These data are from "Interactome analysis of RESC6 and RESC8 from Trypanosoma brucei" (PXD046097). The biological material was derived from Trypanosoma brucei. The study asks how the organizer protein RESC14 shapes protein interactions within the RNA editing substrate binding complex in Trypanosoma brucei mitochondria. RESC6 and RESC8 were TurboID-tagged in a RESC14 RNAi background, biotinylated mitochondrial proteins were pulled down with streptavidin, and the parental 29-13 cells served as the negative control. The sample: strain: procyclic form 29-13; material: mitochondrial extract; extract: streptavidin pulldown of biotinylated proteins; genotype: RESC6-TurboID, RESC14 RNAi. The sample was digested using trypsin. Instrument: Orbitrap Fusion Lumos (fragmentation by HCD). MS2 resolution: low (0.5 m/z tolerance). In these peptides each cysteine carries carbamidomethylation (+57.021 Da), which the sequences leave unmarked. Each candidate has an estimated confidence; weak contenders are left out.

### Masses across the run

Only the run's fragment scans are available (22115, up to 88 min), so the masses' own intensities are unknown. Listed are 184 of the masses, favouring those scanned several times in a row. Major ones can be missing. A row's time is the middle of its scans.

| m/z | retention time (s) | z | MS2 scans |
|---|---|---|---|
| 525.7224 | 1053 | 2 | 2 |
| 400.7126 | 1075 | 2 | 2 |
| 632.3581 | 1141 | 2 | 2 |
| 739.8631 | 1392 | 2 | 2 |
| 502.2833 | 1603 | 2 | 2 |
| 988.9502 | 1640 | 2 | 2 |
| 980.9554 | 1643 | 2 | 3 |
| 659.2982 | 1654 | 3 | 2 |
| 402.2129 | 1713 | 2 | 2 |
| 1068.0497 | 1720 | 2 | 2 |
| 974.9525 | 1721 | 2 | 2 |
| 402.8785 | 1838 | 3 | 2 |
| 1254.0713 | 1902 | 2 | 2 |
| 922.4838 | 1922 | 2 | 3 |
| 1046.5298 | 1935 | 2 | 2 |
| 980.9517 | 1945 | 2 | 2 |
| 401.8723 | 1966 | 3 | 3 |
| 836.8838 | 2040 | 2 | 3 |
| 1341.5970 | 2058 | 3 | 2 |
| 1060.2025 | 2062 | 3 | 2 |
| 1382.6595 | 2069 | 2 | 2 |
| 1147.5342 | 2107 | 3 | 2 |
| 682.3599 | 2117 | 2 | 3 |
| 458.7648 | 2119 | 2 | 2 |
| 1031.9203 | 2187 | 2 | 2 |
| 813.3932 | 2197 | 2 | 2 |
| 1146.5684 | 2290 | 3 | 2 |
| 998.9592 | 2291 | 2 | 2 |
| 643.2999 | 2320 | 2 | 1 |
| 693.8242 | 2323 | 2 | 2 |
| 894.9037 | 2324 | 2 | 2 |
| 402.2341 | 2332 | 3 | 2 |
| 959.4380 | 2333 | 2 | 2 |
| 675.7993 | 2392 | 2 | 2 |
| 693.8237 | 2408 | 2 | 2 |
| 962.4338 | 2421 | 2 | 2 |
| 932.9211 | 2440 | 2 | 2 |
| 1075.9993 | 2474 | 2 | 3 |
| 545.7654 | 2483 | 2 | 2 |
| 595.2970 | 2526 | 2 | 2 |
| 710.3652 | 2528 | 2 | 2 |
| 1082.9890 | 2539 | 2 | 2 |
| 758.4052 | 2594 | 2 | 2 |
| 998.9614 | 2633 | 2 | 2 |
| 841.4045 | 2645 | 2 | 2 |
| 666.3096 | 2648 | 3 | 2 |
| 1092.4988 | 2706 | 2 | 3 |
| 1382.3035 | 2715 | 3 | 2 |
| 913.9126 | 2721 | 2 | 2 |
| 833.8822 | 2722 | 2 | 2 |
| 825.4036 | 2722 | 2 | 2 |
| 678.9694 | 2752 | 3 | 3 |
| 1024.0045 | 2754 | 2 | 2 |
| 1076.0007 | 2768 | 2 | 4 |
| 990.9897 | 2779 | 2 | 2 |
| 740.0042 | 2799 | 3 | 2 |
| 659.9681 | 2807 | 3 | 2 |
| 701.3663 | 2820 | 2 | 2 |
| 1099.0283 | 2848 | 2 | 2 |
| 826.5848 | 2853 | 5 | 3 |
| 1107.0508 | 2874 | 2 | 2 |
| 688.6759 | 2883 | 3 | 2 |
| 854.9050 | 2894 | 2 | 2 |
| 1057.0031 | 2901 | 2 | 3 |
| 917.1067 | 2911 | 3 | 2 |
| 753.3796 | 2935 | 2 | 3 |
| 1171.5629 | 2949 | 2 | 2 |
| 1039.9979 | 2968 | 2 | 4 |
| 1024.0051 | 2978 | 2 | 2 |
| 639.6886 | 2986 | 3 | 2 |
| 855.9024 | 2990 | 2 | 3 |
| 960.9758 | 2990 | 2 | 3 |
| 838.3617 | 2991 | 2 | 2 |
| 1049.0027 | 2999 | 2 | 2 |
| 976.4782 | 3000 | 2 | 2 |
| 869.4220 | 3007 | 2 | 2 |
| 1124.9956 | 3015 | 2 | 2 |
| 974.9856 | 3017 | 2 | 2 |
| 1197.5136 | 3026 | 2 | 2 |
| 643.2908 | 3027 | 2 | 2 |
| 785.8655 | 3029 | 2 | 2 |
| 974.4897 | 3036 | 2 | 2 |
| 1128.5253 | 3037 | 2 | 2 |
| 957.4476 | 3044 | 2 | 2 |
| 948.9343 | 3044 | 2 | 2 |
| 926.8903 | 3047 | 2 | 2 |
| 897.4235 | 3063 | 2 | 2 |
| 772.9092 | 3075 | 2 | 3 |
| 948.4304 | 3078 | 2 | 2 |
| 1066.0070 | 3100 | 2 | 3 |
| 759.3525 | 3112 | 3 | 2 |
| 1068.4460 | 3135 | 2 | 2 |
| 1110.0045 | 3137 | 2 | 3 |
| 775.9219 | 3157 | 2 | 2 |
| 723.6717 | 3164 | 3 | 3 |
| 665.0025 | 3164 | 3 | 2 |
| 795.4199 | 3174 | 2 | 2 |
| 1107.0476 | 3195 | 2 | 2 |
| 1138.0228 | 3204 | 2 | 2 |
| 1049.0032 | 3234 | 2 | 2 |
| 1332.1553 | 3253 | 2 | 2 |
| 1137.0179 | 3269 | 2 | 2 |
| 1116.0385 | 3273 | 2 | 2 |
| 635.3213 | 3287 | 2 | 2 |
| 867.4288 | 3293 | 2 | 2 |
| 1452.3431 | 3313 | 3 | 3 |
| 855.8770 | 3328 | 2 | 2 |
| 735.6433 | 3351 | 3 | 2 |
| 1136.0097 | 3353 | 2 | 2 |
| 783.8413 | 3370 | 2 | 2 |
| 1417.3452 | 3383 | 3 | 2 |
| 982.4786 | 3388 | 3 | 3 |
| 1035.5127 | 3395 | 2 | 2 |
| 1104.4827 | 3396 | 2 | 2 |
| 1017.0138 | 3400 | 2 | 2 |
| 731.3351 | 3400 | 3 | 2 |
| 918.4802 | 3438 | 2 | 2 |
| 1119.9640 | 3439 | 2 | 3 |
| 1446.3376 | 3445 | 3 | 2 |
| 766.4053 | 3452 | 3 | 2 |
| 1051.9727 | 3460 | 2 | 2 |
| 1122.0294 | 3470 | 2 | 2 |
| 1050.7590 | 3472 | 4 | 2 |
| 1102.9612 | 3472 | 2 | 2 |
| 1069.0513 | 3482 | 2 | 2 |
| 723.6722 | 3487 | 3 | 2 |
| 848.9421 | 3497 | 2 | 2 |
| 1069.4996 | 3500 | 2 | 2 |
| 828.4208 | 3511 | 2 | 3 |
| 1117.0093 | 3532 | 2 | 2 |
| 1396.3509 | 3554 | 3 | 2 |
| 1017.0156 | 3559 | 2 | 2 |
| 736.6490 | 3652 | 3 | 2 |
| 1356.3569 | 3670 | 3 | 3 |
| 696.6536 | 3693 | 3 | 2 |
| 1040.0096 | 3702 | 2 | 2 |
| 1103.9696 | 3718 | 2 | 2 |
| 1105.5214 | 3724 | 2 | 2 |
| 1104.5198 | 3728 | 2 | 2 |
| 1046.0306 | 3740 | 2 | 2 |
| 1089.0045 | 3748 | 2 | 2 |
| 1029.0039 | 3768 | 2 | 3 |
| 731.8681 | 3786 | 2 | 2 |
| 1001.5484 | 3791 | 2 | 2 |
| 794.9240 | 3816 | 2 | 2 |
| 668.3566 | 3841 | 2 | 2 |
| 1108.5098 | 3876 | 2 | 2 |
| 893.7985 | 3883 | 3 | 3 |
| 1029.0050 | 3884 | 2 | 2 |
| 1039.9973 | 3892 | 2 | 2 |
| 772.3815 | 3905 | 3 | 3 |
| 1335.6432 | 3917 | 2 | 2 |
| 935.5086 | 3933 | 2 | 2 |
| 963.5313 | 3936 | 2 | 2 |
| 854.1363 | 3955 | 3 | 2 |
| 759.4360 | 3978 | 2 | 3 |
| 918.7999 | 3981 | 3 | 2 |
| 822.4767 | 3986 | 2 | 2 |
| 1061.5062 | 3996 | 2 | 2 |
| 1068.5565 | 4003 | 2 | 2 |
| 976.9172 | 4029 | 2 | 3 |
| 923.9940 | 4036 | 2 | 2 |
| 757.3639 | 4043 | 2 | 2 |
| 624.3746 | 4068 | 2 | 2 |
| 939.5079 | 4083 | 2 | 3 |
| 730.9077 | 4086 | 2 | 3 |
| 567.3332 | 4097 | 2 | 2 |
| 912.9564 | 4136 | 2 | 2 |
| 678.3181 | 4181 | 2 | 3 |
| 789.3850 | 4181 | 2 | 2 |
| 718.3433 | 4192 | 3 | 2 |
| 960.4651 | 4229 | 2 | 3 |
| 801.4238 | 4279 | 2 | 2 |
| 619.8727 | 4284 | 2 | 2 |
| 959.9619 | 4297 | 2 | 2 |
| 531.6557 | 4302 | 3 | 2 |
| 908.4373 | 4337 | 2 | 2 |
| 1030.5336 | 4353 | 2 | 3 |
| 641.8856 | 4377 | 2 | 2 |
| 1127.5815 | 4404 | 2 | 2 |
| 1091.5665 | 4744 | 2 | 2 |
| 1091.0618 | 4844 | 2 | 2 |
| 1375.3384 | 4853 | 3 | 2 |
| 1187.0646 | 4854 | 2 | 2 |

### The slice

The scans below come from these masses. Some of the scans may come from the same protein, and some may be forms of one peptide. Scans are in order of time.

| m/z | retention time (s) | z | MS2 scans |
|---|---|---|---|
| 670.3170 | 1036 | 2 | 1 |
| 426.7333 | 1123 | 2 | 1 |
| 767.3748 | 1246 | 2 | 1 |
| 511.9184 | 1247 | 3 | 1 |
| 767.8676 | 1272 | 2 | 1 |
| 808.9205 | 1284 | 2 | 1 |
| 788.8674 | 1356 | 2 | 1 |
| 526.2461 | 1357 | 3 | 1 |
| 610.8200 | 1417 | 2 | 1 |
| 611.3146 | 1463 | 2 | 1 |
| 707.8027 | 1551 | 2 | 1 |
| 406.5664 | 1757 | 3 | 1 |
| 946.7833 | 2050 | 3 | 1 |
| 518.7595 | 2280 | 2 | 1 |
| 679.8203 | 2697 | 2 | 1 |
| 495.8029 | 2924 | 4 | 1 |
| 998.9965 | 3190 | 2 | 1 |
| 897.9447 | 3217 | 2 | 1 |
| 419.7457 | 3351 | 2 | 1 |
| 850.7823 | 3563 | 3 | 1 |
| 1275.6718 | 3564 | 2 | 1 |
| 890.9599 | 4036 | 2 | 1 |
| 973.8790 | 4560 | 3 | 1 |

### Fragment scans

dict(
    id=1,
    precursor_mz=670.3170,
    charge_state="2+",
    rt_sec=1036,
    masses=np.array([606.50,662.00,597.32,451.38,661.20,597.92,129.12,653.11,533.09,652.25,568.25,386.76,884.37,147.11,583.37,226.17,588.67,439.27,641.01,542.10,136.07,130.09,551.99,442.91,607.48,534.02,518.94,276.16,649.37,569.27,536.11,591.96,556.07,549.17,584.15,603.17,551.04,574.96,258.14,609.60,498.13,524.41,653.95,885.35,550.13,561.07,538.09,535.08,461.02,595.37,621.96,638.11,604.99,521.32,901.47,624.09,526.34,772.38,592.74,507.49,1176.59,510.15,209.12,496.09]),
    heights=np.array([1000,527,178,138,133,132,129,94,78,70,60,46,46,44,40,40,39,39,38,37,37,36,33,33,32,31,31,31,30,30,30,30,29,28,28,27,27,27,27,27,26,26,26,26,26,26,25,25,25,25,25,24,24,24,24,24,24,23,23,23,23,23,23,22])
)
Fragment assignments: 147.11 -> y1 +K | 276.16 -> y2 +E | 439.27 -> y3 +Y | 568.25 -> y4 +E | 772.38 -> b7 | 901.47 -> b8 +E | 451.38 -> b8²⁺ | 597.32 -> b10²⁺ +YE | 258.14 -> y2-H2O | 884.37 -> b8-NH3 | 1176.59 -> b10-NH3 | 129.12 -> a1 or y1-H2O | 661.20 -> p-H2O²⁺ | 136.07 -> Y immonium | 569.27 -> y4 isotope | 885.35 -> b8-NH3 isotope
Rank 1: RRGEGSEEYEK (99%)
From: Uncharacterized protein (Tb09.244.2670, Q38CY1)

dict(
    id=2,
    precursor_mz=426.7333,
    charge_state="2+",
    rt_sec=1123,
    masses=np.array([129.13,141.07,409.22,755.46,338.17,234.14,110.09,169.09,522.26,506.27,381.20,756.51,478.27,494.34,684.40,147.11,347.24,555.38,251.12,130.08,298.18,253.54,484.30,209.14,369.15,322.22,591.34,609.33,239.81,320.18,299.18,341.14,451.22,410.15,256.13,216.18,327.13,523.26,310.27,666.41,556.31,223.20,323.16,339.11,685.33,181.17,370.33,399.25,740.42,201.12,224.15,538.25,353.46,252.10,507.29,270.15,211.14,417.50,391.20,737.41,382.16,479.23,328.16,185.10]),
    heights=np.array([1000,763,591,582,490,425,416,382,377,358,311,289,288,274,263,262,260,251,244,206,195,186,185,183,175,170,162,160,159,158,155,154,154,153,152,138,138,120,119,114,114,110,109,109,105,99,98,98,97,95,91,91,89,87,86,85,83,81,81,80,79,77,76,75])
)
Fragment assignments: 147.11 -> y1 +K | 234.14 -> y2 +S | 347.24 -> y3 +L | 484.30 -> y4 +H | 555.38 -> y5 +A | 684.40 -> y6 +E | 755.46 -> y7 +A | 169.09 -> b2 +PA | 298.18 -> b3 +E | 369.15 -> b4 +A | 506.27 -> b5 +H | 129.13 -> y1-H2O | 216.18 -> y2-H2O | 666.41 -> y6-H2O | 737.41 -> y7-H2O | 141.07 -> a2 | 270.15 -> a3 | 110.09 -> H immonium | 507.29 -> b5 isotope | 556.31 -> y5 isotope | 685.33 -> y6 isotope | 756.51 -> y7 isotope
Rank 1: PAEAHLSK (99%)
From: Uncharacterized protein (Tb10.389.1160, Q388Z1)

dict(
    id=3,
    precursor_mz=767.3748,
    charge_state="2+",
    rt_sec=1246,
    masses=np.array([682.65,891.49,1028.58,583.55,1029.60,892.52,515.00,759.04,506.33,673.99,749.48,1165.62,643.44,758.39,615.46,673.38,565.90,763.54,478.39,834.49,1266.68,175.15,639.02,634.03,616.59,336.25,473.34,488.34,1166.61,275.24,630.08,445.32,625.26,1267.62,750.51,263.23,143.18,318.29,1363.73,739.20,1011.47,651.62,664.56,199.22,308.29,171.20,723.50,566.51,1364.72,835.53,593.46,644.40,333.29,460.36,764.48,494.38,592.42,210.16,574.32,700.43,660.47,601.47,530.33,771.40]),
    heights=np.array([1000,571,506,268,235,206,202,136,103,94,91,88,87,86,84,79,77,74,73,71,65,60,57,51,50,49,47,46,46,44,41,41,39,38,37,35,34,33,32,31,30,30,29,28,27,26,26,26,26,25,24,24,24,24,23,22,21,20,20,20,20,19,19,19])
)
Fragment assignments: 175.15 -> y1 +R | 333.29 -> y3 +AS | 592.42 -> y5 +CV | 763.54 -> y7 +GN | 834.49 -> y8 +A | 891.49 -> y9 +G | 1028.58 -> y10 +H | 515.00 -> y10²⁺ | 1165.62 -> y11 +H | 583.55 -> y11²⁺ | 1266.68 -> y12 +T | 634.03 -> y12²⁺ | 1363.73 -> y13 +P | 682.65 -> y13²⁺ | 171.20 -> b2 +GL | 506.33 -> b5 +PTH | 643.44 -> b6 +H | 700.43 -> b7 +G | 771.40 -> b8 +A | 1011.47 -> y10-NH3 | 488.34 -> b5-H2O | 143.18 -> a2 | 478.39 -> a5 | 615.46 -> a6 | 758.39 -> p-H2O²⁺ | 644.40 -> b6 isotope | 764.48 -> y7 isotope | 835.53 -> y8 isotope | 892.52 -> y9 isotope | 1029.60 -> y10 isotope | 1166.61 -> y11 isotope | 1267.62 -> y12 isotope | 1364.72 -> y13 isotope
Rank 1: GLPTHHGAGNCVASR (99%)
From: Uncharacterized protein (Tb10.389.1160, Q388Z1)

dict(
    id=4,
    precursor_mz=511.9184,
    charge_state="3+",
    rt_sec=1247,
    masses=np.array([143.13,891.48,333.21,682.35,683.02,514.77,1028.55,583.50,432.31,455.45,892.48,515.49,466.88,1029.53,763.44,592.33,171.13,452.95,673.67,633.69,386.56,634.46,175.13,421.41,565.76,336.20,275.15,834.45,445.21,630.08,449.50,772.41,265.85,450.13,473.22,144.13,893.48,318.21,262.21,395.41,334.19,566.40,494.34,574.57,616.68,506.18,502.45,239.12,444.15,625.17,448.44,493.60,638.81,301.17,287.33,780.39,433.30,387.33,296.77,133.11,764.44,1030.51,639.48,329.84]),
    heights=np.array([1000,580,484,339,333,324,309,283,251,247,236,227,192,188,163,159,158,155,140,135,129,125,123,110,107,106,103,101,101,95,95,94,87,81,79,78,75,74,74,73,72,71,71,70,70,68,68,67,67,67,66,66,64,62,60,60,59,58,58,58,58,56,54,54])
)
Same neutral mass as scan 3, in a different charge state and at about the same time. Recurring here: that scan's y7, y8, y9, y10, y10²⁺, y11²⁺, y12²⁺ and y13²⁺.
Fragment assignments: 175.13 -> y1 +R | 262.21 -> y2 +S | 333.21 -> y3 +A | 432.31 -> y4 +V | 592.33 -> y5 +C | 296.77 -> y5²⁺ | 763.44 -> y7 +GN | 834.45 -> y8 +A | 891.48 -> y9 +G | 1028.55 -> y10 +H | 514.77 -> y10²⁺ | 583.50 -> y11²⁺ +H | 633.69 -> y12²⁺ +T | 682.35 -> y13²⁺ +P | 455.45 -> y13³⁺ | 171.13 -> b2 +GL | 386.56 -> b8²⁺ | 143.13 -> a2 | 433.30 -> y4 isotope | 764.44 -> y7 isotope | 892.48 -> y9 isotope | 1029.53 -> y10 isotope
Rank 1: GLPTHHGAGNCVASR (99%)
From: Uncharacterized protein (Tb10.389.1160, Q388Z1)

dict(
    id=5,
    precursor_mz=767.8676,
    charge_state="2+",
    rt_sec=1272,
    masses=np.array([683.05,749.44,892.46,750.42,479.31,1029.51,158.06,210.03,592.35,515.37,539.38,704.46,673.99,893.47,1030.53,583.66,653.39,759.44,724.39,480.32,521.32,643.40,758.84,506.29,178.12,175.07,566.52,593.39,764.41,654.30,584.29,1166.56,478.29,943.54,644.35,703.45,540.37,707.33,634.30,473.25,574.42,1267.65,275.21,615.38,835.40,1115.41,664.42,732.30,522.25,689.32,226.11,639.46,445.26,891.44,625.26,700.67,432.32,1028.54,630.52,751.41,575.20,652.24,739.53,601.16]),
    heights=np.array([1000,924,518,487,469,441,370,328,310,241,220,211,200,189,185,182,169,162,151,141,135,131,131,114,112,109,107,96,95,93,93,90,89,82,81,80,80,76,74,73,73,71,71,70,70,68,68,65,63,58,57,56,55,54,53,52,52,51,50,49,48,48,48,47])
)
Against scan 3, this peptide measures about 0.99 Da heavier. Recurring here: that scan's b5, b6, y1, y5, y10²⁺, y12²⁺ and y13²⁺.
Fragment assignments: 175.07 -> y1 +R | 432.32 -> y4 +VAS | 592.35 -> y5 +C | 707.33 -> y6 +N(+0.98) | 764.41 -> y7 +G | 835.40 -> y8 +A | 892.46 -> y9 +G | 1029.51 -> y10 +H | 515.37 -> y10²⁺ | 1166.56 -> y11 +H | 1267.65 -> y12 +T | 634.30 -> y12²⁺ | 683.05 -> y13²⁺ +P | 739.53 -> y14²⁺ +L | 506.29 -> b5 | 643.40 -> b6 +H | 943.54 -> b10 | 574.42 -> y5-H2O | 689.32 -> y6-H2O | 673.99 -> y13-H2O²⁺ | 478.29 -> a5 | 615.38 -> a6 | 758.84 -> p-H2O²⁺ | 593.39 -> y5 isotope | 893.47 -> y9 isotope | 1030.53 -> y10 isotope
Rank 1: GLPTHHGAGN(+0.98)CVASR (99%)
From: Uncharacterized protein (Tb10.389.1160, Q388Z1)

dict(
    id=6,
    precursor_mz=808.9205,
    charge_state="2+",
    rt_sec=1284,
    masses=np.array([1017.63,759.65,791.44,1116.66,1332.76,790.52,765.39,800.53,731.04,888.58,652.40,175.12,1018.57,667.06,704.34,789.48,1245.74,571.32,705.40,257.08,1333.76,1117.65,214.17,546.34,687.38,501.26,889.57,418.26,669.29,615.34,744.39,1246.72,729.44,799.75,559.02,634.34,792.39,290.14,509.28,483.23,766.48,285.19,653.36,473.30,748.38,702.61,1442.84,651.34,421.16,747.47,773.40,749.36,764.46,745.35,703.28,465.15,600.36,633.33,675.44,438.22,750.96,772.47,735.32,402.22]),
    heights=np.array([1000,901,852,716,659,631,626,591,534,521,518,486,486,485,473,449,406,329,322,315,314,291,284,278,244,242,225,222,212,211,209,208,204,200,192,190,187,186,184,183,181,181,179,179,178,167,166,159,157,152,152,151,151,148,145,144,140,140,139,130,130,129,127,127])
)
Fragment assignments: 175.12 -> y1 +R | 290.14 -> y2 +D | 418.26 -> y3 +K | 546.34 -> y4 +K | 675.44 -> y5 +E | 789.48 -> y6 +N | 888.58 -> y7 +V | 1017.63 -> y8 +E | 509.28 -> y8²⁺ | 1116.66 -> y9 +V | 559.02 -> y9²⁺ | 1245.74 -> y10 +E | 1332.76 -> y11 +S | 667.06 -> y11²⁺ | 702.61 -> y12²⁺ +A | 731.04 -> y13²⁺ +G | 759.65 -> y14²⁺ +G | 214.17 -> b3 +VGG | 285.19 -> b4 +A | 501.26 -> b6 +SE | 600.36 -> b7 +V | 729.44 -> b8 +E | 1442.84 -> b14 | 772.47 -> y6-NH3 | 483.23 -> b6-H2O | 473.30 -> a6 | 889.57 -> y7 isotope | 1018.57 -> y8 isotope | 1117.65 -> y9 isotope | 1246.72 -> y10 isotope | 1333.76 -> y11 isotope
Rank 1: VGGASEVEVNEKKDR (99%)
From: Chaperonin HSP60, mitochondrial (HSP60, Q37683)

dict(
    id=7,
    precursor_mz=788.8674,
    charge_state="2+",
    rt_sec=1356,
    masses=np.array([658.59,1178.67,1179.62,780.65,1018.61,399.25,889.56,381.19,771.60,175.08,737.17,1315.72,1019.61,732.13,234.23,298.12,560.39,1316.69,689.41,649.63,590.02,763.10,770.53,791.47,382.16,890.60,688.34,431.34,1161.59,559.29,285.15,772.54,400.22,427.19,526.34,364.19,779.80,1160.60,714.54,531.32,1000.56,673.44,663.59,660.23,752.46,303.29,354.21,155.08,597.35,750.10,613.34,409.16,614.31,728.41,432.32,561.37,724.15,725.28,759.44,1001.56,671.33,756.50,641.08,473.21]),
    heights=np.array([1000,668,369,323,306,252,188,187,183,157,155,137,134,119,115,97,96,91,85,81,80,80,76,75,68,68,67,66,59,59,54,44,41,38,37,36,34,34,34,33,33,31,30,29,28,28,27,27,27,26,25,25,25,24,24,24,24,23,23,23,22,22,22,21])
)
Fragment assignments: 175.08 -> y1 +R | 303.29 -> y2 +K | 431.34 -> y3 +Q | 560.39 -> y4 +E | 689.41 -> y5 +E | 889.56 -> y7 +VT | 1018.61 -> y8 +E | 1178.67 -> y9 +C | 590.02 -> y9²⁺ | 1315.72 -> y10 +H | 658.59 -> y10²⁺ | 732.13 -> y11²⁺ +F | 399.25 -> b3 +NFH | 559.29 -> b4 +C | 688.34 -> b5 +E | 1160.60 -> y9-H2O | 1161.59 -> y9-NH3 | 649.63 -> y10-H2O²⁺ | 381.19 -> b3-H2O | 671.33 -> b5-NH3 | 234.23 -> a2 | 531.32 -> a4 | 660.23 -> a5 | 759.44 -> a6 | 400.22 -> b3 isotope | 432.32 -> y3 isotope | 561.37 -> y4 isotope | 890.60 -> y7 isotope | 1019.61 -> y8 isotope | 1179.62 -> y9 isotope | 1316.69 -> y10 isotope
Rank 1: NFHCEVTEEQKR (99%)
From: Uncharacterized protein (Tb10.389.1160, Q388Z1)

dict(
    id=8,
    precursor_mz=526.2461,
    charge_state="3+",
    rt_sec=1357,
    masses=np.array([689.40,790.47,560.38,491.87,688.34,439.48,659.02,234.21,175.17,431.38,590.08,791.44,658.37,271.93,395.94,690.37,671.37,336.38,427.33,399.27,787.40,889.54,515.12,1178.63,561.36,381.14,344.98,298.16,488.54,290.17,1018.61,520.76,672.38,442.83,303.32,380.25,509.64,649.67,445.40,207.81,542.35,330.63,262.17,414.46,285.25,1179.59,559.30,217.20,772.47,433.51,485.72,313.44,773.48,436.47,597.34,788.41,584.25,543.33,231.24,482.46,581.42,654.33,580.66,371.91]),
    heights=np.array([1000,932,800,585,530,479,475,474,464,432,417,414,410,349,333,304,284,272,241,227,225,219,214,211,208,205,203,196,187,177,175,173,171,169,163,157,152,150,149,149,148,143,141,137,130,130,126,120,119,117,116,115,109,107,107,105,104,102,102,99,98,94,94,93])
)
The same neutral mass as scan 7, in a different charge state and at about the same time. Shared peaks include scan 7's y3, y4, y5, y7, y8, y9, y9²⁺ and y10²⁺.
Fragment assignments: 175.17 -> y1 +R | 303.32 -> y2 +K | 431.38 -> y3 +Q | 560.38 -> y4 +E | 689.40 -> y5 +E | 790.47 -> y6 +T | 395.94 -> y6²⁺ | 889.54 -> y7 +V | 1018.61 -> y8 +E | 1178.63 -> y9 +C | 590.08 -> y9²⁺ | 658.37 -> y10²⁺ +H | 439.48 -> y10³⁺ | 488.54 -> y11³⁺ +F | 262.17 -> b2 +NF | 399.27 -> b3 +H | 559.30 -> b4 +C | 688.34 -> b5 +E | 787.40 -> b6 +V | 285.25 -> y2-H2O | 542.35 -> y4-H2O | 772.47 -> y6-H2O | 381.14 -> b3-H2O | 234.21 -> a2 | 509.64 -> b8²⁺ or y8²⁺ | 671.37 -> y5-H2O or b5-NH3 | 561.36 -> y4 isotope | 690.37 -> y5 isotope | 788.41 -> b6 isotope | 791.44 -> y6 isotope | 1179.59 -> y9 isotope
Rank 1: NFHCEVTEEQKR (99%)
From: Uncharacterized protein (Tb10.389.1160, Q388Z1)

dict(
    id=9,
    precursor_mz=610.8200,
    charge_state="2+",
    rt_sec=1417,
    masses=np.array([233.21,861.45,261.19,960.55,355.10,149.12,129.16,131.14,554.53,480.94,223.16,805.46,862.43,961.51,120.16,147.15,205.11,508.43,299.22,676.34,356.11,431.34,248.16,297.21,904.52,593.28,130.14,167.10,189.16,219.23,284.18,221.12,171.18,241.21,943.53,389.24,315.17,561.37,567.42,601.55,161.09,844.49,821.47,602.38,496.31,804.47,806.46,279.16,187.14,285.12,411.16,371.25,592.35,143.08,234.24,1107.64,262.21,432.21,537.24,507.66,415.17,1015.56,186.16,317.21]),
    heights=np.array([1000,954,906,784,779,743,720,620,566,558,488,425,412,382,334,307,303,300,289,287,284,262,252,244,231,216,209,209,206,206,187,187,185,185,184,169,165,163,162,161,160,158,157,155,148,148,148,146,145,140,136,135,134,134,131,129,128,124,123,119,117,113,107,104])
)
Fragment assignments: 147.15 -> y1 +K | 561.37 -> y5 | 676.34 -> y6 +D | 804.47 -> y7 +K | 861.45 -> y8 +G | 431.34 -> y8²⁺ | 960.55 -> y9 +V | 1107.64 -> y10 +F | 554.53 -> y10²⁺ | 129.16 -> y1-H2O | 233.21 -> a2 | 389.24 -> a4 | 261.19 -> y2 or b2 | 480.94 -> y9²⁺ or b9²⁺ | 943.53 -> b9-NH3 or y9-NH3 | 120.16 -> F immonium | 862.43 -> y8 isotope | 961.51 -> y9 isotope
Rank 1: IFVGKDENGNK (99%)
From: Uncharacterized protein (Tb09.211.3630, Q38DE6)

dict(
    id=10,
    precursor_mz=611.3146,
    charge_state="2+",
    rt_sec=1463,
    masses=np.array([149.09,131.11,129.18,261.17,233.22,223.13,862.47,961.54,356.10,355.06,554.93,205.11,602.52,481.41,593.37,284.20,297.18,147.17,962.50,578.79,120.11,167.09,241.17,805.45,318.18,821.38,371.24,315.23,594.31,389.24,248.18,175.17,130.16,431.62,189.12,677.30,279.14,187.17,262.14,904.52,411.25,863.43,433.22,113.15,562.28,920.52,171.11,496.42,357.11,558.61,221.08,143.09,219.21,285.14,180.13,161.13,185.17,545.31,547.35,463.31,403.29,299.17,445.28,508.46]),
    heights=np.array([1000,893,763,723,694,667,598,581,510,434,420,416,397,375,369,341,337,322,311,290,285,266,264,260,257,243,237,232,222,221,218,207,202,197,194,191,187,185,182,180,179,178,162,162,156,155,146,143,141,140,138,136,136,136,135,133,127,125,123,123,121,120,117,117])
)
Fragment assignments: 147.17 -> y1 +K | 433.22 -> y4 +NGN(+0.98) | 562.28 -> y5 +E | 677.30 -> y6 +D | 805.45 -> y7 +K | 403.29 -> y7²⁺ | 862.47 -> y8 +G | 961.54 -> y9 +V | 481.41 -> y9²⁺ | 554.93 -> y10²⁺ +F | 261.17 -> b2 +IF | 129.18 -> y1-H2O | 233.22 -> a2 | 389.24 -> a4 | 545.31 -> b5 or y5-NH3 | 602.52 -> p-H2O²⁺ | 120.11 -> F immonium | 863.43 -> y8 isotope | 962.50 -> y9 isotope
Rank 1: IFVGKDENGN(+0.98)K (50%); or IFVGKDEN(+0.98)GNK (35%)
Same sequence; the site is what is uncertain.
From: Uncharacterized protein (Tb09.211.3630, Q38DE6)

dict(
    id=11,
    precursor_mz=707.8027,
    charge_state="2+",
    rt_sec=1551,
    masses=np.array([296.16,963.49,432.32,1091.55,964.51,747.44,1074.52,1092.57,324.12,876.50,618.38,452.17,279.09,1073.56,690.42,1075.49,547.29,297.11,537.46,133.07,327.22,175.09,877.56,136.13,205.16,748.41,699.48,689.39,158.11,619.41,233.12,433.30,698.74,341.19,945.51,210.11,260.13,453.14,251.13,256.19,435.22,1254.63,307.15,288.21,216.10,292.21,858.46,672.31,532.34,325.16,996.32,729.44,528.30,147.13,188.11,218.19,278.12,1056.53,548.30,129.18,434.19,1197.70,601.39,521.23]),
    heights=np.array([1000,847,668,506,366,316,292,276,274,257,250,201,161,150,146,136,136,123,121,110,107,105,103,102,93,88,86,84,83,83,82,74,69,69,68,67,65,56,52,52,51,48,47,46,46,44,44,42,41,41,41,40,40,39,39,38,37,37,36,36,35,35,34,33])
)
Fragment assignments: 175.09 -> y1 +R | 288.21 -> y2 +L | 432.32 -> y4 +GS | 547.29 -> y5 +D | 618.38 -> y6 +A | 747.44 -> y7 +E | 876.50 -> y8 +E | 963.49 -> y9 +S | 1091.55 -> y10 +Q | 1254.63 -> y11 +Y | 324.12 -> b2 +CY | 452.17 -> b3 +Q | 158.11 -> y1-NH3 | 601.39 -> y6-NH3 | 729.44 -> y7-H2O | 858.46 -> y8-H2O | 945.51 -> y9-H2O | 1073.56 -> y10-H2O | 1074.52 -> y10-NH3 | 537.46 -> y10-H2O²⁺ | 307.15 -> b2-NH3 | 435.22 -> b3-NH3 | 521.23 -> b4-H2O | 133.07 -> a1 | 296.16 -> a2 | 136.13 -> Y immonium | 433.30 -> y4 isotope | 453.14 -> b3 isotope | 548.30 -> y5 isotope | 619.41 -> y6 isotope | 748.41 -> y7 isotope | 877.56 -> y8 isotope | 964.51 -> y9 isotope | 1075.49 -> y10-NH3 isotope | 1092.57 -> y10 isotope
Rank 1: CYQSEEADGSLR (99%)
From: Uncharacterized protein (Tb10.389.1160, Q388Z1)

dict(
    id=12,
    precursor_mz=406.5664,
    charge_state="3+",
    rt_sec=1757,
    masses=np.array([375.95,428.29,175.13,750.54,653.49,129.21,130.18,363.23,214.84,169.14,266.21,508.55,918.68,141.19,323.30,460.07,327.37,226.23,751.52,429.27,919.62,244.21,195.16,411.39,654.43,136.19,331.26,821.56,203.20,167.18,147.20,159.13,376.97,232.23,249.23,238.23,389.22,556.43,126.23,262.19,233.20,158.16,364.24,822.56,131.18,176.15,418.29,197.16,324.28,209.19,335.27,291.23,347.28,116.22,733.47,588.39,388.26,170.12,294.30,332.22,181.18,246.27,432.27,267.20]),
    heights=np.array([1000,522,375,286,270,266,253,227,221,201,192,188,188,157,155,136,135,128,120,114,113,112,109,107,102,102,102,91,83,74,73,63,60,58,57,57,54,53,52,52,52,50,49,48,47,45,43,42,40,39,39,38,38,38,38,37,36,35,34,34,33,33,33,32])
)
Fragment assignments: 175.13 -> y1 +R | 232.23 -> y2 +G | 331.26 -> y3 +V | 428.29 -> y4 +P | 214.84 -> y4²⁺ | 556.43 -> y5 +K | 653.49 -> y6 +P | 327.37 -> y6²⁺ | 750.54 -> y7 +P | 375.95 -> y7²⁺ | 821.56 -> y8 +A | 918.68 -> y9 +P | 460.07 -> y9²⁺ | 508.55 -> y10²⁺ +P | 363.23 -> y11³⁺ +A | 203.20 -> b2 +MA | 158.16 -> y1-NH3 | 733.47 -> y7-NH3 | 411.39 -> y8²⁺ or y4-NH3 | 429.27 -> y4 isotope | 654.43 -> y6 isotope | 751.52 -> y7 isotope | 822.56 -> y8 isotope | 919.62 -> y9 isotope
Rank 1: MAPPAPPKPVGR (99%)
From: Uncharacterized protein (Tb10.389.1160, Q388Z1)

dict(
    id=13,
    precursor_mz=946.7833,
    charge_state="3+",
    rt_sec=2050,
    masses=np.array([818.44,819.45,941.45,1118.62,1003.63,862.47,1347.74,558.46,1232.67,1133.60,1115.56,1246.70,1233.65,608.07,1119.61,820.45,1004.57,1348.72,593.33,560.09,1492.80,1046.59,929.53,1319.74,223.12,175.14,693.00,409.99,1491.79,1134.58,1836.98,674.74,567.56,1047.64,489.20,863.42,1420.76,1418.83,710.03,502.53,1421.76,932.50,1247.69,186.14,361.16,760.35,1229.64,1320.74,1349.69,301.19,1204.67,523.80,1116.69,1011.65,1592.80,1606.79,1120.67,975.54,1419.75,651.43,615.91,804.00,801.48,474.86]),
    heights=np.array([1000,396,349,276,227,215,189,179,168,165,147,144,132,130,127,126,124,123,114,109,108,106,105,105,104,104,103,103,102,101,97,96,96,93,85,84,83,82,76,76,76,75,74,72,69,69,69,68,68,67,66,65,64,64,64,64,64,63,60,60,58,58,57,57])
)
Fragment assignments: 175.14 -> y1 +R | 489.20 -> y4 +QGE | 818.44 -> y7 +PTM | 409.99 -> y7²⁺ | 1003.63 -> y9 +GK | 502.53 -> y9²⁺ | 1118.62 -> y10 +D | 560.09 -> y10²⁺ | 1246.70 -> y11 +Q | 1347.74 -> y12 +T | 1418.83 -> y13 +A | 710.03 -> y13²⁺ | 760.35 -> y14²⁺ +T | 1606.79 -> y15 +S | 804.00 -> y15²⁺ | 932.50 -> y18²⁺ +ASV | 593.33 -> b5 | 862.47 -> b8 +PGD | 975.54 -> b9 +I | 523.80 -> b10²⁺ +A | 1133.60 -> b11 +S | 567.56 -> b11²⁺ | 1232.67 -> b12 +V | 1319.74 -> b13 +S | 1420.76 -> b14 +T | 1491.79 -> b15 +A | 1592.80 -> b16 +T | 929.53 -> y8-NH3 | 1229.64 -> y11-NH3 | 1115.56 -> b11-H2O | 558.46 -> b11-H2O²⁺ | 608.07 -> b12-H2O²⁺ | 651.43 -> b13-H2O²⁺ | 223.12 -> a2 | 1204.67 -> a12 | 674.74 -> b20³⁺ or y12²⁺ | 1046.59 -> b10 or y20²⁺ | 819.45 -> y7 isotope | 863.42 -> b8 isotope | 1004.57 -> y9 isotope | 1116.69 -> b11-H2O isotope | 1119.61 -> y10 isotope | 1134.58 -> b11 isotope | 1233.65 -> b12 isotope | 1247.69 -> y11 isotope | 1320.74 -> b13 isotope | 1348.72 -> y12 isotope | 1419.75 -> y13 isotope | 1421.76 -> b14 isotope | 1492.80 -> b15 isotope
Rank 1: SYGERPGDIASVSTATQDGKPTMQGER (99%)
From: Uncharacterized protein (Tb09.244.2670, Q38CY1)

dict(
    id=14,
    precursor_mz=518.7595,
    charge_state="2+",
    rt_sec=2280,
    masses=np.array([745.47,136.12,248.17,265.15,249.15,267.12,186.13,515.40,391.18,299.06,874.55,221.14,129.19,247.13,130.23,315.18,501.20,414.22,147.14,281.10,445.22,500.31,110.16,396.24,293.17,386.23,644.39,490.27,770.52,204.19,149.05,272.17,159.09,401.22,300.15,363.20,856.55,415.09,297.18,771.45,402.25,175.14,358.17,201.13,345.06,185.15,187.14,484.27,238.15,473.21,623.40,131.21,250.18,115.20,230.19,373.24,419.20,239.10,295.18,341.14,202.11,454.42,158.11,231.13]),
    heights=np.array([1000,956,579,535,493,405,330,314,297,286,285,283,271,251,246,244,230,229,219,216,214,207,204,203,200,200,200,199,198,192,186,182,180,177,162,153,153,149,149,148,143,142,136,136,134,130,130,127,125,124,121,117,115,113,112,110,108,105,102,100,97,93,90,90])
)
Fragment assignments: 147.14 -> y1 +K | 248.17 -> y2 +T | 363.20 -> y3 +D | 623.40 -> y5 +FI | 770.52 -> y6 +F | 454.42 -> y7²⁺ +H | 267.12 -> b2 +EH | 414.22 -> b3 +F | 129.19 -> y1-H2O | 396.24 -> b3-H2O | 386.23 -> a3 | 110.16 -> H immonium
Rank 1: EHFFIDTK (99%)
From: Uncharacterized protein (Tb09.244.2670, Q38CY1)

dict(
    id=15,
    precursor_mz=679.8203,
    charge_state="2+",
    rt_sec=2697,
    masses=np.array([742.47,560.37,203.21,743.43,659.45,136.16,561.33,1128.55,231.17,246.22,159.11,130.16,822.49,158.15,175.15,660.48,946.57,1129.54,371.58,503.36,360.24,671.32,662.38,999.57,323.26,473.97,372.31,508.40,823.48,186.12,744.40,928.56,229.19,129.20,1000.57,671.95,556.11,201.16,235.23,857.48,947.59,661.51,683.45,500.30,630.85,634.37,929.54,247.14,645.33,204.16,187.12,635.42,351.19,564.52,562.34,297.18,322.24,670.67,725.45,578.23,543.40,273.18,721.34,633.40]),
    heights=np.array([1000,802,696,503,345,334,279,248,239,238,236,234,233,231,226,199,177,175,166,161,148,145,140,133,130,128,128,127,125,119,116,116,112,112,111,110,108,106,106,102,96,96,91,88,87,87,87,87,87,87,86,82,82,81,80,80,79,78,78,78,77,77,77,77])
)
Fragment assignments: 175.15 -> y1 +R | 322.24 -> y2 +F | 508.40 -> y3 +W | 645.33 -> y4 +H | 742.47 -> y5 +P | 857.48 -> y6 +D | 928.56 -> y7 +A | 999.57 -> y8 +A | 500.30 -> y8²⁺ | 1128.55 -> y9 +E | 231.17 -> b2 +MV | 360.24 -> b3 +E | 158.15 -> y1-NH3 | 725.45 -> y5-NH3 | 203.21 -> a2 | 670.67 -> p-H2O²⁺ | 159.11 -> W immonium | 743.43 -> y5 isotope | 929.54 -> y7 isotope | 1129.54 -> y9 isotope
Rank 1: MVEAADPHWFR (99%)
From: Uncharacterized protein (Tb09.211.3630, Q38DE6)

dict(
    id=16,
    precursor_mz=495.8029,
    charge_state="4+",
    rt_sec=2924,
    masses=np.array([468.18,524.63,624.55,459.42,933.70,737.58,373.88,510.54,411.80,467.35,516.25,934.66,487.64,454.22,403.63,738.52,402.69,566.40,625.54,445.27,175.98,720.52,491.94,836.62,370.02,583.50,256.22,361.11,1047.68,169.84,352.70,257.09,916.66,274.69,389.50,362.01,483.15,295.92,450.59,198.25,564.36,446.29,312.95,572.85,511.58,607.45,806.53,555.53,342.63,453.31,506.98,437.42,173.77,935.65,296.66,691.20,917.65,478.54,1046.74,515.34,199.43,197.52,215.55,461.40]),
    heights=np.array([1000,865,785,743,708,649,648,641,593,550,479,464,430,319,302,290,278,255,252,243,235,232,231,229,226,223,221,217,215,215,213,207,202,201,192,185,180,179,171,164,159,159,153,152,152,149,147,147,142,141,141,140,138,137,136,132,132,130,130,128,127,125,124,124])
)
Fragment assignments: 510.54 -> y4 | 624.55 -> y5 +N | 737.58 -> y6 +L | 836.62 -> y7 +V | 933.70 -> y8 +P | 467.35 -> y8²⁺ | 1046.74 -> y9 +L | 583.50 -> b5 | 720.52 -> b6 +H | 361.11 -> b6²⁺ | 468.18 -> b8²⁺ +TI | 1047.68 -> b9 +L | 524.63 -> b9²⁺ | 607.45 -> y5-NH3 | 566.40 -> b5-NH3 | 453.31 -> b12³⁺ or b4-NH3 | 916.66 -> b8-H2O or y8-NH3 | 511.58 -> y4 isotope | 625.54 -> y5 isotope | 738.52 -> y6 isotope
Rank 1: KLNNIHTILPVLNHVVR (99%)
From: Chaperonin HSP60, mitochondrial (HSP60, Q37683)

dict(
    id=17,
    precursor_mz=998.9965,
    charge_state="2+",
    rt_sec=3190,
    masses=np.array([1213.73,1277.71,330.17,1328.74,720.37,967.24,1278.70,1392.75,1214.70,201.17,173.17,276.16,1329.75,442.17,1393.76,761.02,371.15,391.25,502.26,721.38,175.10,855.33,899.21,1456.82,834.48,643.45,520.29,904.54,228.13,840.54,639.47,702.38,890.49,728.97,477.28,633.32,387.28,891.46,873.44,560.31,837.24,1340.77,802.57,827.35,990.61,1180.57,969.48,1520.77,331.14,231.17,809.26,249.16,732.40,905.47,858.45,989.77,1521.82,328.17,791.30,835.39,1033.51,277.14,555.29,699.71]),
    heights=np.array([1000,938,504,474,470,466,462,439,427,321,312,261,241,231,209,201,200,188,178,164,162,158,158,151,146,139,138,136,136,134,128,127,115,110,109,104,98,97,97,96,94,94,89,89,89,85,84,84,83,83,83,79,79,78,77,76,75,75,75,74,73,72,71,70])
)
Fragment assignments: 175.10 -> y1 +R | 387.28 -> y3 +LV | 643.45 -> y6 +GAQ | 904.54 -> y8 +NM(+15.99) | 1033.51 -> y9 +E | 1180.57 -> y10 +F | 1277.71 -> y11 +P | 639.47 -> y11²⁺ | 1392.75 -> y12 +D | 1520.77 -> y13 +K | 761.02 -> y13²⁺ | 834.48 -> y14²⁺ +F | 899.21 -> y15²⁺ +E | 201.17 -> b2 +SI | 330.17 -> b3 +E | 477.28 -> b4 +F | 720.37 -> b6 +KD | 702.38 -> b6-H2O | 173.17 -> a2 | 721.38 -> b6 isotope | 905.47 -> y8 isotope | 1278.70 -> y11 isotope | 1393.76 -> y12 isotope | 1521.82 -> y13 isotope
Rank 1: SIEFKDPFENM(+15.99)GAQLVR (99%)
From: Chaperonin HSP60, mitochondrial (HSP60, Q37683)

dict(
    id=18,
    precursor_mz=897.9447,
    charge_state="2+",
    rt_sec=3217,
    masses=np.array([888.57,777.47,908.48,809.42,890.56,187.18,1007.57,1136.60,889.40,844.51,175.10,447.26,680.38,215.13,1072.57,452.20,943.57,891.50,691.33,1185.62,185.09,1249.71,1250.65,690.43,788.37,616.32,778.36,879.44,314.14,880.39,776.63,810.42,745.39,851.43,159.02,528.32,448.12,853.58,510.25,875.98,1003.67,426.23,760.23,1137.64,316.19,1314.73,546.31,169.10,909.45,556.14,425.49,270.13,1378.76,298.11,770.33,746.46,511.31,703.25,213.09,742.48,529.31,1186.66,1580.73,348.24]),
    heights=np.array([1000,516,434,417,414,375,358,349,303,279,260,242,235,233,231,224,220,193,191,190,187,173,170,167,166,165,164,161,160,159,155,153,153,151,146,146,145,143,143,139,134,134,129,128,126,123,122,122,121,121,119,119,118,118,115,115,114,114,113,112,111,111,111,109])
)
Fragment assignments: 175.10 -> y1 +R | 680.38 -> y6 | 809.42 -> y7 +E | 908.48 -> y8 +V | 1007.57 -> y9 +V | 1136.60 -> y10 +E | 1249.71 -> y11 +L | 1378.76 -> y12 +E | 1580.73 -> y14 +TT | 215.13 -> b2 +TL | 316.19 -> b3 +T | 546.31 -> b5 +TE | 788.37 -> b7 +LE | 528.32 -> b5-H2O | 187.18 -> a2 | 888.57 -> p-H2O²⁺ | 810.42 -> y7 isotope | 909.45 -> y8 isotope | 1137.64 -> y10 isotope | 1250.65 -> y11 isotope
Rank 1: TLTTELEVVEGM(+15.99)SVDR (99%)
From: Chaperonin HSP60, mitochondrial (HSP60, Q37683)

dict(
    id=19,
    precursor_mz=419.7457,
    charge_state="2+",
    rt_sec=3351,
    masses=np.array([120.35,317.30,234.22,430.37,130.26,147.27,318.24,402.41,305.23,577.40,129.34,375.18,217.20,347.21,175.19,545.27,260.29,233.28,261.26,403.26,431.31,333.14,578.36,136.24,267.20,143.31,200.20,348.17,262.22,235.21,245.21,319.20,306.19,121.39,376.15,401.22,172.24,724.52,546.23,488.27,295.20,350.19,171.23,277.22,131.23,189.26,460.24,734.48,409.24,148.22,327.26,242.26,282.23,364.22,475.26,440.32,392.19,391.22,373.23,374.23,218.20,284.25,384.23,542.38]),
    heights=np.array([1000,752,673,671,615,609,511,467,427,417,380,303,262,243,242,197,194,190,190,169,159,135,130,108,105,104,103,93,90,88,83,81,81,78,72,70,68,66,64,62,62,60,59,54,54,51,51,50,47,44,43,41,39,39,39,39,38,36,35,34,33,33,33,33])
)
Fragment assignments: 147.27 -> y1 +K | 260.29 -> y2 +L | 317.30 -> y3 +G | 430.37 -> y4 +L | 577.40 -> y5 +F | 724.52 -> y6 +F | 262.22 -> b2 +NF | 409.24 -> b3 +F | 242.26 -> y2-H2O | 245.21 -> b2-NH3 | 391.22 -> b3-H2O | 392.19 -> b3-NH3 | 234.22 -> a2 | 120.35 -> F immonium | 431.31 -> y4 isotope | 578.36 -> y5 isotope
Rank 1: NFFLGLK (99%)
From: Uncharacterized protein (Tb10.389.1160, Q388Z1)

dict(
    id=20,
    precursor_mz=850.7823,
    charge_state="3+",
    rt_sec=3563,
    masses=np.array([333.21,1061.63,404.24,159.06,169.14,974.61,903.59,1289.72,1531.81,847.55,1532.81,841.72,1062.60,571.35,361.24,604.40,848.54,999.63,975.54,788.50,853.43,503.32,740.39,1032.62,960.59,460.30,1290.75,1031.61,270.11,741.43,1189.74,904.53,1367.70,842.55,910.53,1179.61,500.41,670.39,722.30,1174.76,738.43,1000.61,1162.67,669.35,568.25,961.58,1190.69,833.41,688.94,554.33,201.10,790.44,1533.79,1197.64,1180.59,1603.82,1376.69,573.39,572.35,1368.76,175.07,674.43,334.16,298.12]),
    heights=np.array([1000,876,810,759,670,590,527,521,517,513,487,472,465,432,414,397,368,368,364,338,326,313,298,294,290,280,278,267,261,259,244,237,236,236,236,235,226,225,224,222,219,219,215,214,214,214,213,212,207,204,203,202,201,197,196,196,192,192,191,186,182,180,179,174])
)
Fragment assignments: 175.07 -> y1 +R | 361.24 -> y3 +SV | 460.30 -> y4 +V | 573.39 -> y5 +L | 674.43 -> y6 +T | 788.50 -> y7 +N | 903.59 -> y8 +D | 974.61 -> y9 +A | 1061.63 -> y10 +S | 1174.76 -> y11 +L | 1289.72 -> y12 +D | 571.35 -> b5 | 670.39 -> b6 +V | 999.63 -> b9 +AEE | 500.41 -> b9²⁺ | 1376.69 -> b12 +YVD | 688.94 -> b12²⁺ | 554.33 -> b5-NH3 | 1179.61 -> b22-H2O²⁺ | 1162.67 -> b10 or y21²⁺ | 572.35 -> b5 isotope | 904.53 -> y8 isotope | 975.54 -> y9 isotope | 1000.61 -> b9 isotope | 1062.60 -> y10 isotope | 1290.75 -> y12 isotope
Rank 1: LLKDTVAEEYVDLSADNTLVSVR (99%)
From: Uncharacterized protein (Tb10.389.1160, Q388Z1)

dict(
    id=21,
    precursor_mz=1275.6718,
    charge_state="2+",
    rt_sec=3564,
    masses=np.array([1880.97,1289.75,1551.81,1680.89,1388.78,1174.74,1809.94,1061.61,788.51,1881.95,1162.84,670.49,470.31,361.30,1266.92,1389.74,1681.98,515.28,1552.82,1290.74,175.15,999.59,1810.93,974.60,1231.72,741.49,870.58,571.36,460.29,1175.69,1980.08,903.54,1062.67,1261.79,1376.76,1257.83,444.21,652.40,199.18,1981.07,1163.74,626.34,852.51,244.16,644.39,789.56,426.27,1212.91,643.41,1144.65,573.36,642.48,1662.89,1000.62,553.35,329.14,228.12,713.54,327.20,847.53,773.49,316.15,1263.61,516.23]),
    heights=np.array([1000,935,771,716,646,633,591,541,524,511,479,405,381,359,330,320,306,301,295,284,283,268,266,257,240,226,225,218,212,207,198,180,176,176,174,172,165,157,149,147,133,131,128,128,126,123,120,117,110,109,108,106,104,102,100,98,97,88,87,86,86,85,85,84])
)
The same neutral mass as scan 20, in a different charge state and at about the same time. Shared peaks include that scan's y4, y5, y7, y8, y9, y10, y11 and y12.
Fragment assignments: 175.15 -> y1 +R | 361.30 -> y3 +SV | 460.29 -> y4 +V | 573.36 -> y5 +L | 788.51 -> y7 +NT | 903.54 -> y8 +D | 974.60 -> y9 +A | 1061.61 -> y10 +S | 1174.74 -> y11 +L | 1289.75 -> y12 +D | 1388.78 -> y13 +V | 1551.81 -> y14 +Y | 1680.89 -> y15 +E | 1809.94 -> y16 +E | 1880.97 -> y17 +A | 1980.08 -> y18 +V | 470.31 -> b4 | 571.36 -> b5 +T | 670.49 -> b6 +V | 741.49 -> b7 +A | 870.58 -> b8 +E | 999.59 -> b9 +E | 1261.79 -> b11 +YV | 1376.76 -> b12 +D | 1662.89 -> y15-H2O | 553.35 -> b5-H2O | 652.40 -> b6-H2O | 852.51 -> b8-H2O | 1144.65 -> b10-H2O | 199.18 -> a2 | 327.20 -> a3 | 642.48 -> a6 | 713.54 -> a7 | 1162.84 -> y21²⁺ or b10 | 1266.92 -> p-H2O²⁺ | 789.56 -> y7 isotope | 1000.62 -> b9 isotope | 1062.67 -> y10 isotope | 1175.69 -> y11 isotope | 1290.74 -> y12 isotope | 1389.74 -> y13 isotope | 1552.82 -> y14 isotope | 1681.98 -> y15 isotope | 1810.93 -> y16 isotope | 1881.95 -> y17 isotope | 1981.07 -> y18 isotope
Rank 1: LLKDTVAEEYVDLSADNTLVSVR (99%)
From: Uncharacterized protein (Tb10.389.1160, Q388Z1)

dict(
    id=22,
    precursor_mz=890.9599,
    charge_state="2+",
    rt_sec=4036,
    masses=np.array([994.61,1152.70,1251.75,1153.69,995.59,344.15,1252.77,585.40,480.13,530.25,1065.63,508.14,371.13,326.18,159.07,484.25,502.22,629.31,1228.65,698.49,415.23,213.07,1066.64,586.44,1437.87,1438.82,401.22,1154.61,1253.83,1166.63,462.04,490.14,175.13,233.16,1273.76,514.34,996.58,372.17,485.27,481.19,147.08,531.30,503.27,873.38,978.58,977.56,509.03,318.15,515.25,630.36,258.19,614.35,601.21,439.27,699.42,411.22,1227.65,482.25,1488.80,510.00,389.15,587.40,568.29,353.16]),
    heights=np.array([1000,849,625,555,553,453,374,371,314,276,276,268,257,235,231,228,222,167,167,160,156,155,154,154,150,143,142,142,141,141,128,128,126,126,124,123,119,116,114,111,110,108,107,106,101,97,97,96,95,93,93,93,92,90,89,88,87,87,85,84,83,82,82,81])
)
Fragment assignments: 175.13 -> y1 +R | 401.22 -> y3 +PE | 515.25 -> y4 +N | 614.35 -> y5 +V | 994.61 -> y9 | 1065.63 -> y10 +A | 1152.70 -> y11 +S | 1251.75 -> y12 +V | 1437.87 -> y13 +W | 213.07 -> b2 +DP | 344.15 -> b3 +M | 530.25 -> b4 +W | 629.31 -> b5 +V | 977.56 -> y9-NH3 | 326.18 -> b3-H2O | 502.22 -> a4 | 601.21 -> a5 | 159.07 -> W immonium | 531.30 -> b4 isotope | 995.59 -> y9 isotope | 1066.64 -> y10 isotope | 1153.69 -> y11 isotope | 1252.77 -> y12 isotope | 1438.82 -> y13 isotope
Rank 1: DPMWVSAPGLLVNPER (99%)
From: Uncharacterized protein (Tb09.211.3630, Q38DE6)

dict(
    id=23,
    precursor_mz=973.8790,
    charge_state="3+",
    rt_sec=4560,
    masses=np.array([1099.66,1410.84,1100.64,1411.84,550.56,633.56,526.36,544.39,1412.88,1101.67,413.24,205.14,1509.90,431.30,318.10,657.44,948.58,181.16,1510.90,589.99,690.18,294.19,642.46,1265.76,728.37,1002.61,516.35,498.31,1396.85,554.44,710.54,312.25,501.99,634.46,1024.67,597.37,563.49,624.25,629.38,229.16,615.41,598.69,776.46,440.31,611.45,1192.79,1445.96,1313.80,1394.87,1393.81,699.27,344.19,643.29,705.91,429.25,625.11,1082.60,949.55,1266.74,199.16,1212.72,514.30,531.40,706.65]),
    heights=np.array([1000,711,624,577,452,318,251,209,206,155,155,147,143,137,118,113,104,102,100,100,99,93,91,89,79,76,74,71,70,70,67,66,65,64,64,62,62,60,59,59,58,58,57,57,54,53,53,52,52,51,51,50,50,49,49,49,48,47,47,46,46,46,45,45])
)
Fragment assignments: 776.46 -> y6 | 1002.61 -> y8 +PE | 501.99 -> y8²⁺ | 1099.66 -> y9 +P | 550.56 -> y9²⁺ | 1212.72 -> y10 +L | 1313.80 -> y11 +T | 657.44 -> y11²⁺ | 1410.84 -> y12 +P | 705.91 -> y12²⁺ | 948.58 -> y17²⁺ | 205.14 -> b2 +GM(+15.99) | 318.10 -> b3 +L | 514.30 -> b5 +PV | 629.38 -> b6 +D | 563.49 -> b11²⁺ | 642.46 -> b13²⁺ +AS | 1396.85 -> b14 +L | 1509.90 -> b15 +L | 1393.81 -> y12-NH3 | 589.99 -> b12-H2O²⁺ | 1265.76 -> b13-H2O | 633.56 -> b13-H2O²⁺ | 690.18 -> b14-H2O²⁺ | 1100.64 -> y9 isotope | 1394.87 -> y12-NH3 isotope | 1411.84 -> y12 isotope | 1510.90 -> b15 isotope
Rank 1: GM(+15.99)LPVDKPVATASLLPTLPPELQNFVR (99%)
From: Uncharacterized protein (Tb10.389.1160, Q388Z1)

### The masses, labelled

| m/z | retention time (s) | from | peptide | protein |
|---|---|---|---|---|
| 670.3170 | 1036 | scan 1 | RRGEGSEEYEK | Uncharacterized protein (Q38CY1) |
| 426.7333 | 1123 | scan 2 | PAEAHLSK | Uncharacterized protein (Q388Z1) |
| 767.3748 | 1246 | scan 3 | GLPTHHGAGNCVASR | Uncharacterized protein (Q388Z1) |
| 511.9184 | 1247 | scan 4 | GLPTHHGAGNCVASR | Uncharacterized protein (Q388Z1) |
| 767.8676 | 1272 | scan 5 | GLPTHHGAGN(+0.98)CVASR | Uncharacterized protein (Q388Z1) |
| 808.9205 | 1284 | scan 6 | VGGASEVEVNEKKDR | HSP60 |
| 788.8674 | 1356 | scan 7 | NFHCEVTEEQKR | Uncharacterized protein (Q388Z1) |
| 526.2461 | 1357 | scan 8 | NFHCEVTEEQKR | Uncharacterized protein (Q388Z1) |
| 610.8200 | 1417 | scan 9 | IFVGKDENGNK | Uncharacterized protein (Q38DE6) |
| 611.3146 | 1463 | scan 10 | IFVGKDENGN(+0.98)K (site uncertain) | Uncharacterized protein (Q38DE6) |
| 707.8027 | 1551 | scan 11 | CYQSEEADGSLR | Uncharacterized protein (Q388Z1) |
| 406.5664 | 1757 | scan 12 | MAPPAPPKPVGR | Uncharacterized protein (Q388Z1) |
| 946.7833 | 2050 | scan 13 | SYGERPGDIASVSTATQDGKPTMQGER | Uncharacterized protein (Q38CY1) |
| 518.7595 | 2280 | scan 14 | EHFFIDTK | Uncharacterized protein (Q38CY1) |
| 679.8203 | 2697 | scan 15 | MVEAADPHWFR | Uncharacterized protein (Q38DE6) |
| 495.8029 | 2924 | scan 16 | KLNNIHTILPVLNHVVR | HSP60 |
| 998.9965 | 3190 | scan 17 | SIEFKDPFENM(+15.99)GAQLVR | HSP60 |
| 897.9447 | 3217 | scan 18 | TLTTELEVVEGM(+15.99)SVDR | HSP60 |
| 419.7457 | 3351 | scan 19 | NFFLGLK | Uncharacterized protein (Q388Z1) |
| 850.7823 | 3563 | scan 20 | LLKDTVAEEYVDLSADNTLVSVR | Uncharacterized protein (Q388Z1) |
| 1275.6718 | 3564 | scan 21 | LLKDTVAEEYVDLSADNTLVSVR | Uncharacterized protein (Q388Z1) |
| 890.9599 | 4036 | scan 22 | DPMWVSAPGLLVNPER | Uncharacterized protein (Q38DE6) |
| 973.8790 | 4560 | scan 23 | GM(+15.99)LPVDKPVATASLLPTLPPELQNFVR | Uncharacterized protein (Q388Z1) |

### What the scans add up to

- Scans 1, 13 and 14: 3 peptides of Uncharacterized protein (Tb09.244.2670, Q38CY1). These scans cover residues 196-203, 286-296 and 365-391 of its 535 residues.
- Scans 2, 3, 4, 5, 7, 8, 11, 12, 19, 20, 21 and 23: 8 peptides of Uncharacterized protein (Tb10.389.1160, Q388Z1). These scans cover residues 163-174, 190-197, 221-266, 275-297, 304-318 and 390-401 of its 850 residues.
- Scans 6, 16, 17 and 18: 4 peptides of Chaperonin HSP60, mitochondrial (HSP60, Q37683). These scans cover residues 66-82, 189-204, 233-249 and 391-405 of its 562 residues.
- Scans 9, 10, 15 and 22: 3 peptides of Uncharacterized protein (Tb09.211.3630, Q38DE6). These scans cover residues 100-110, 125-135 and 198-213 of its 271 residues.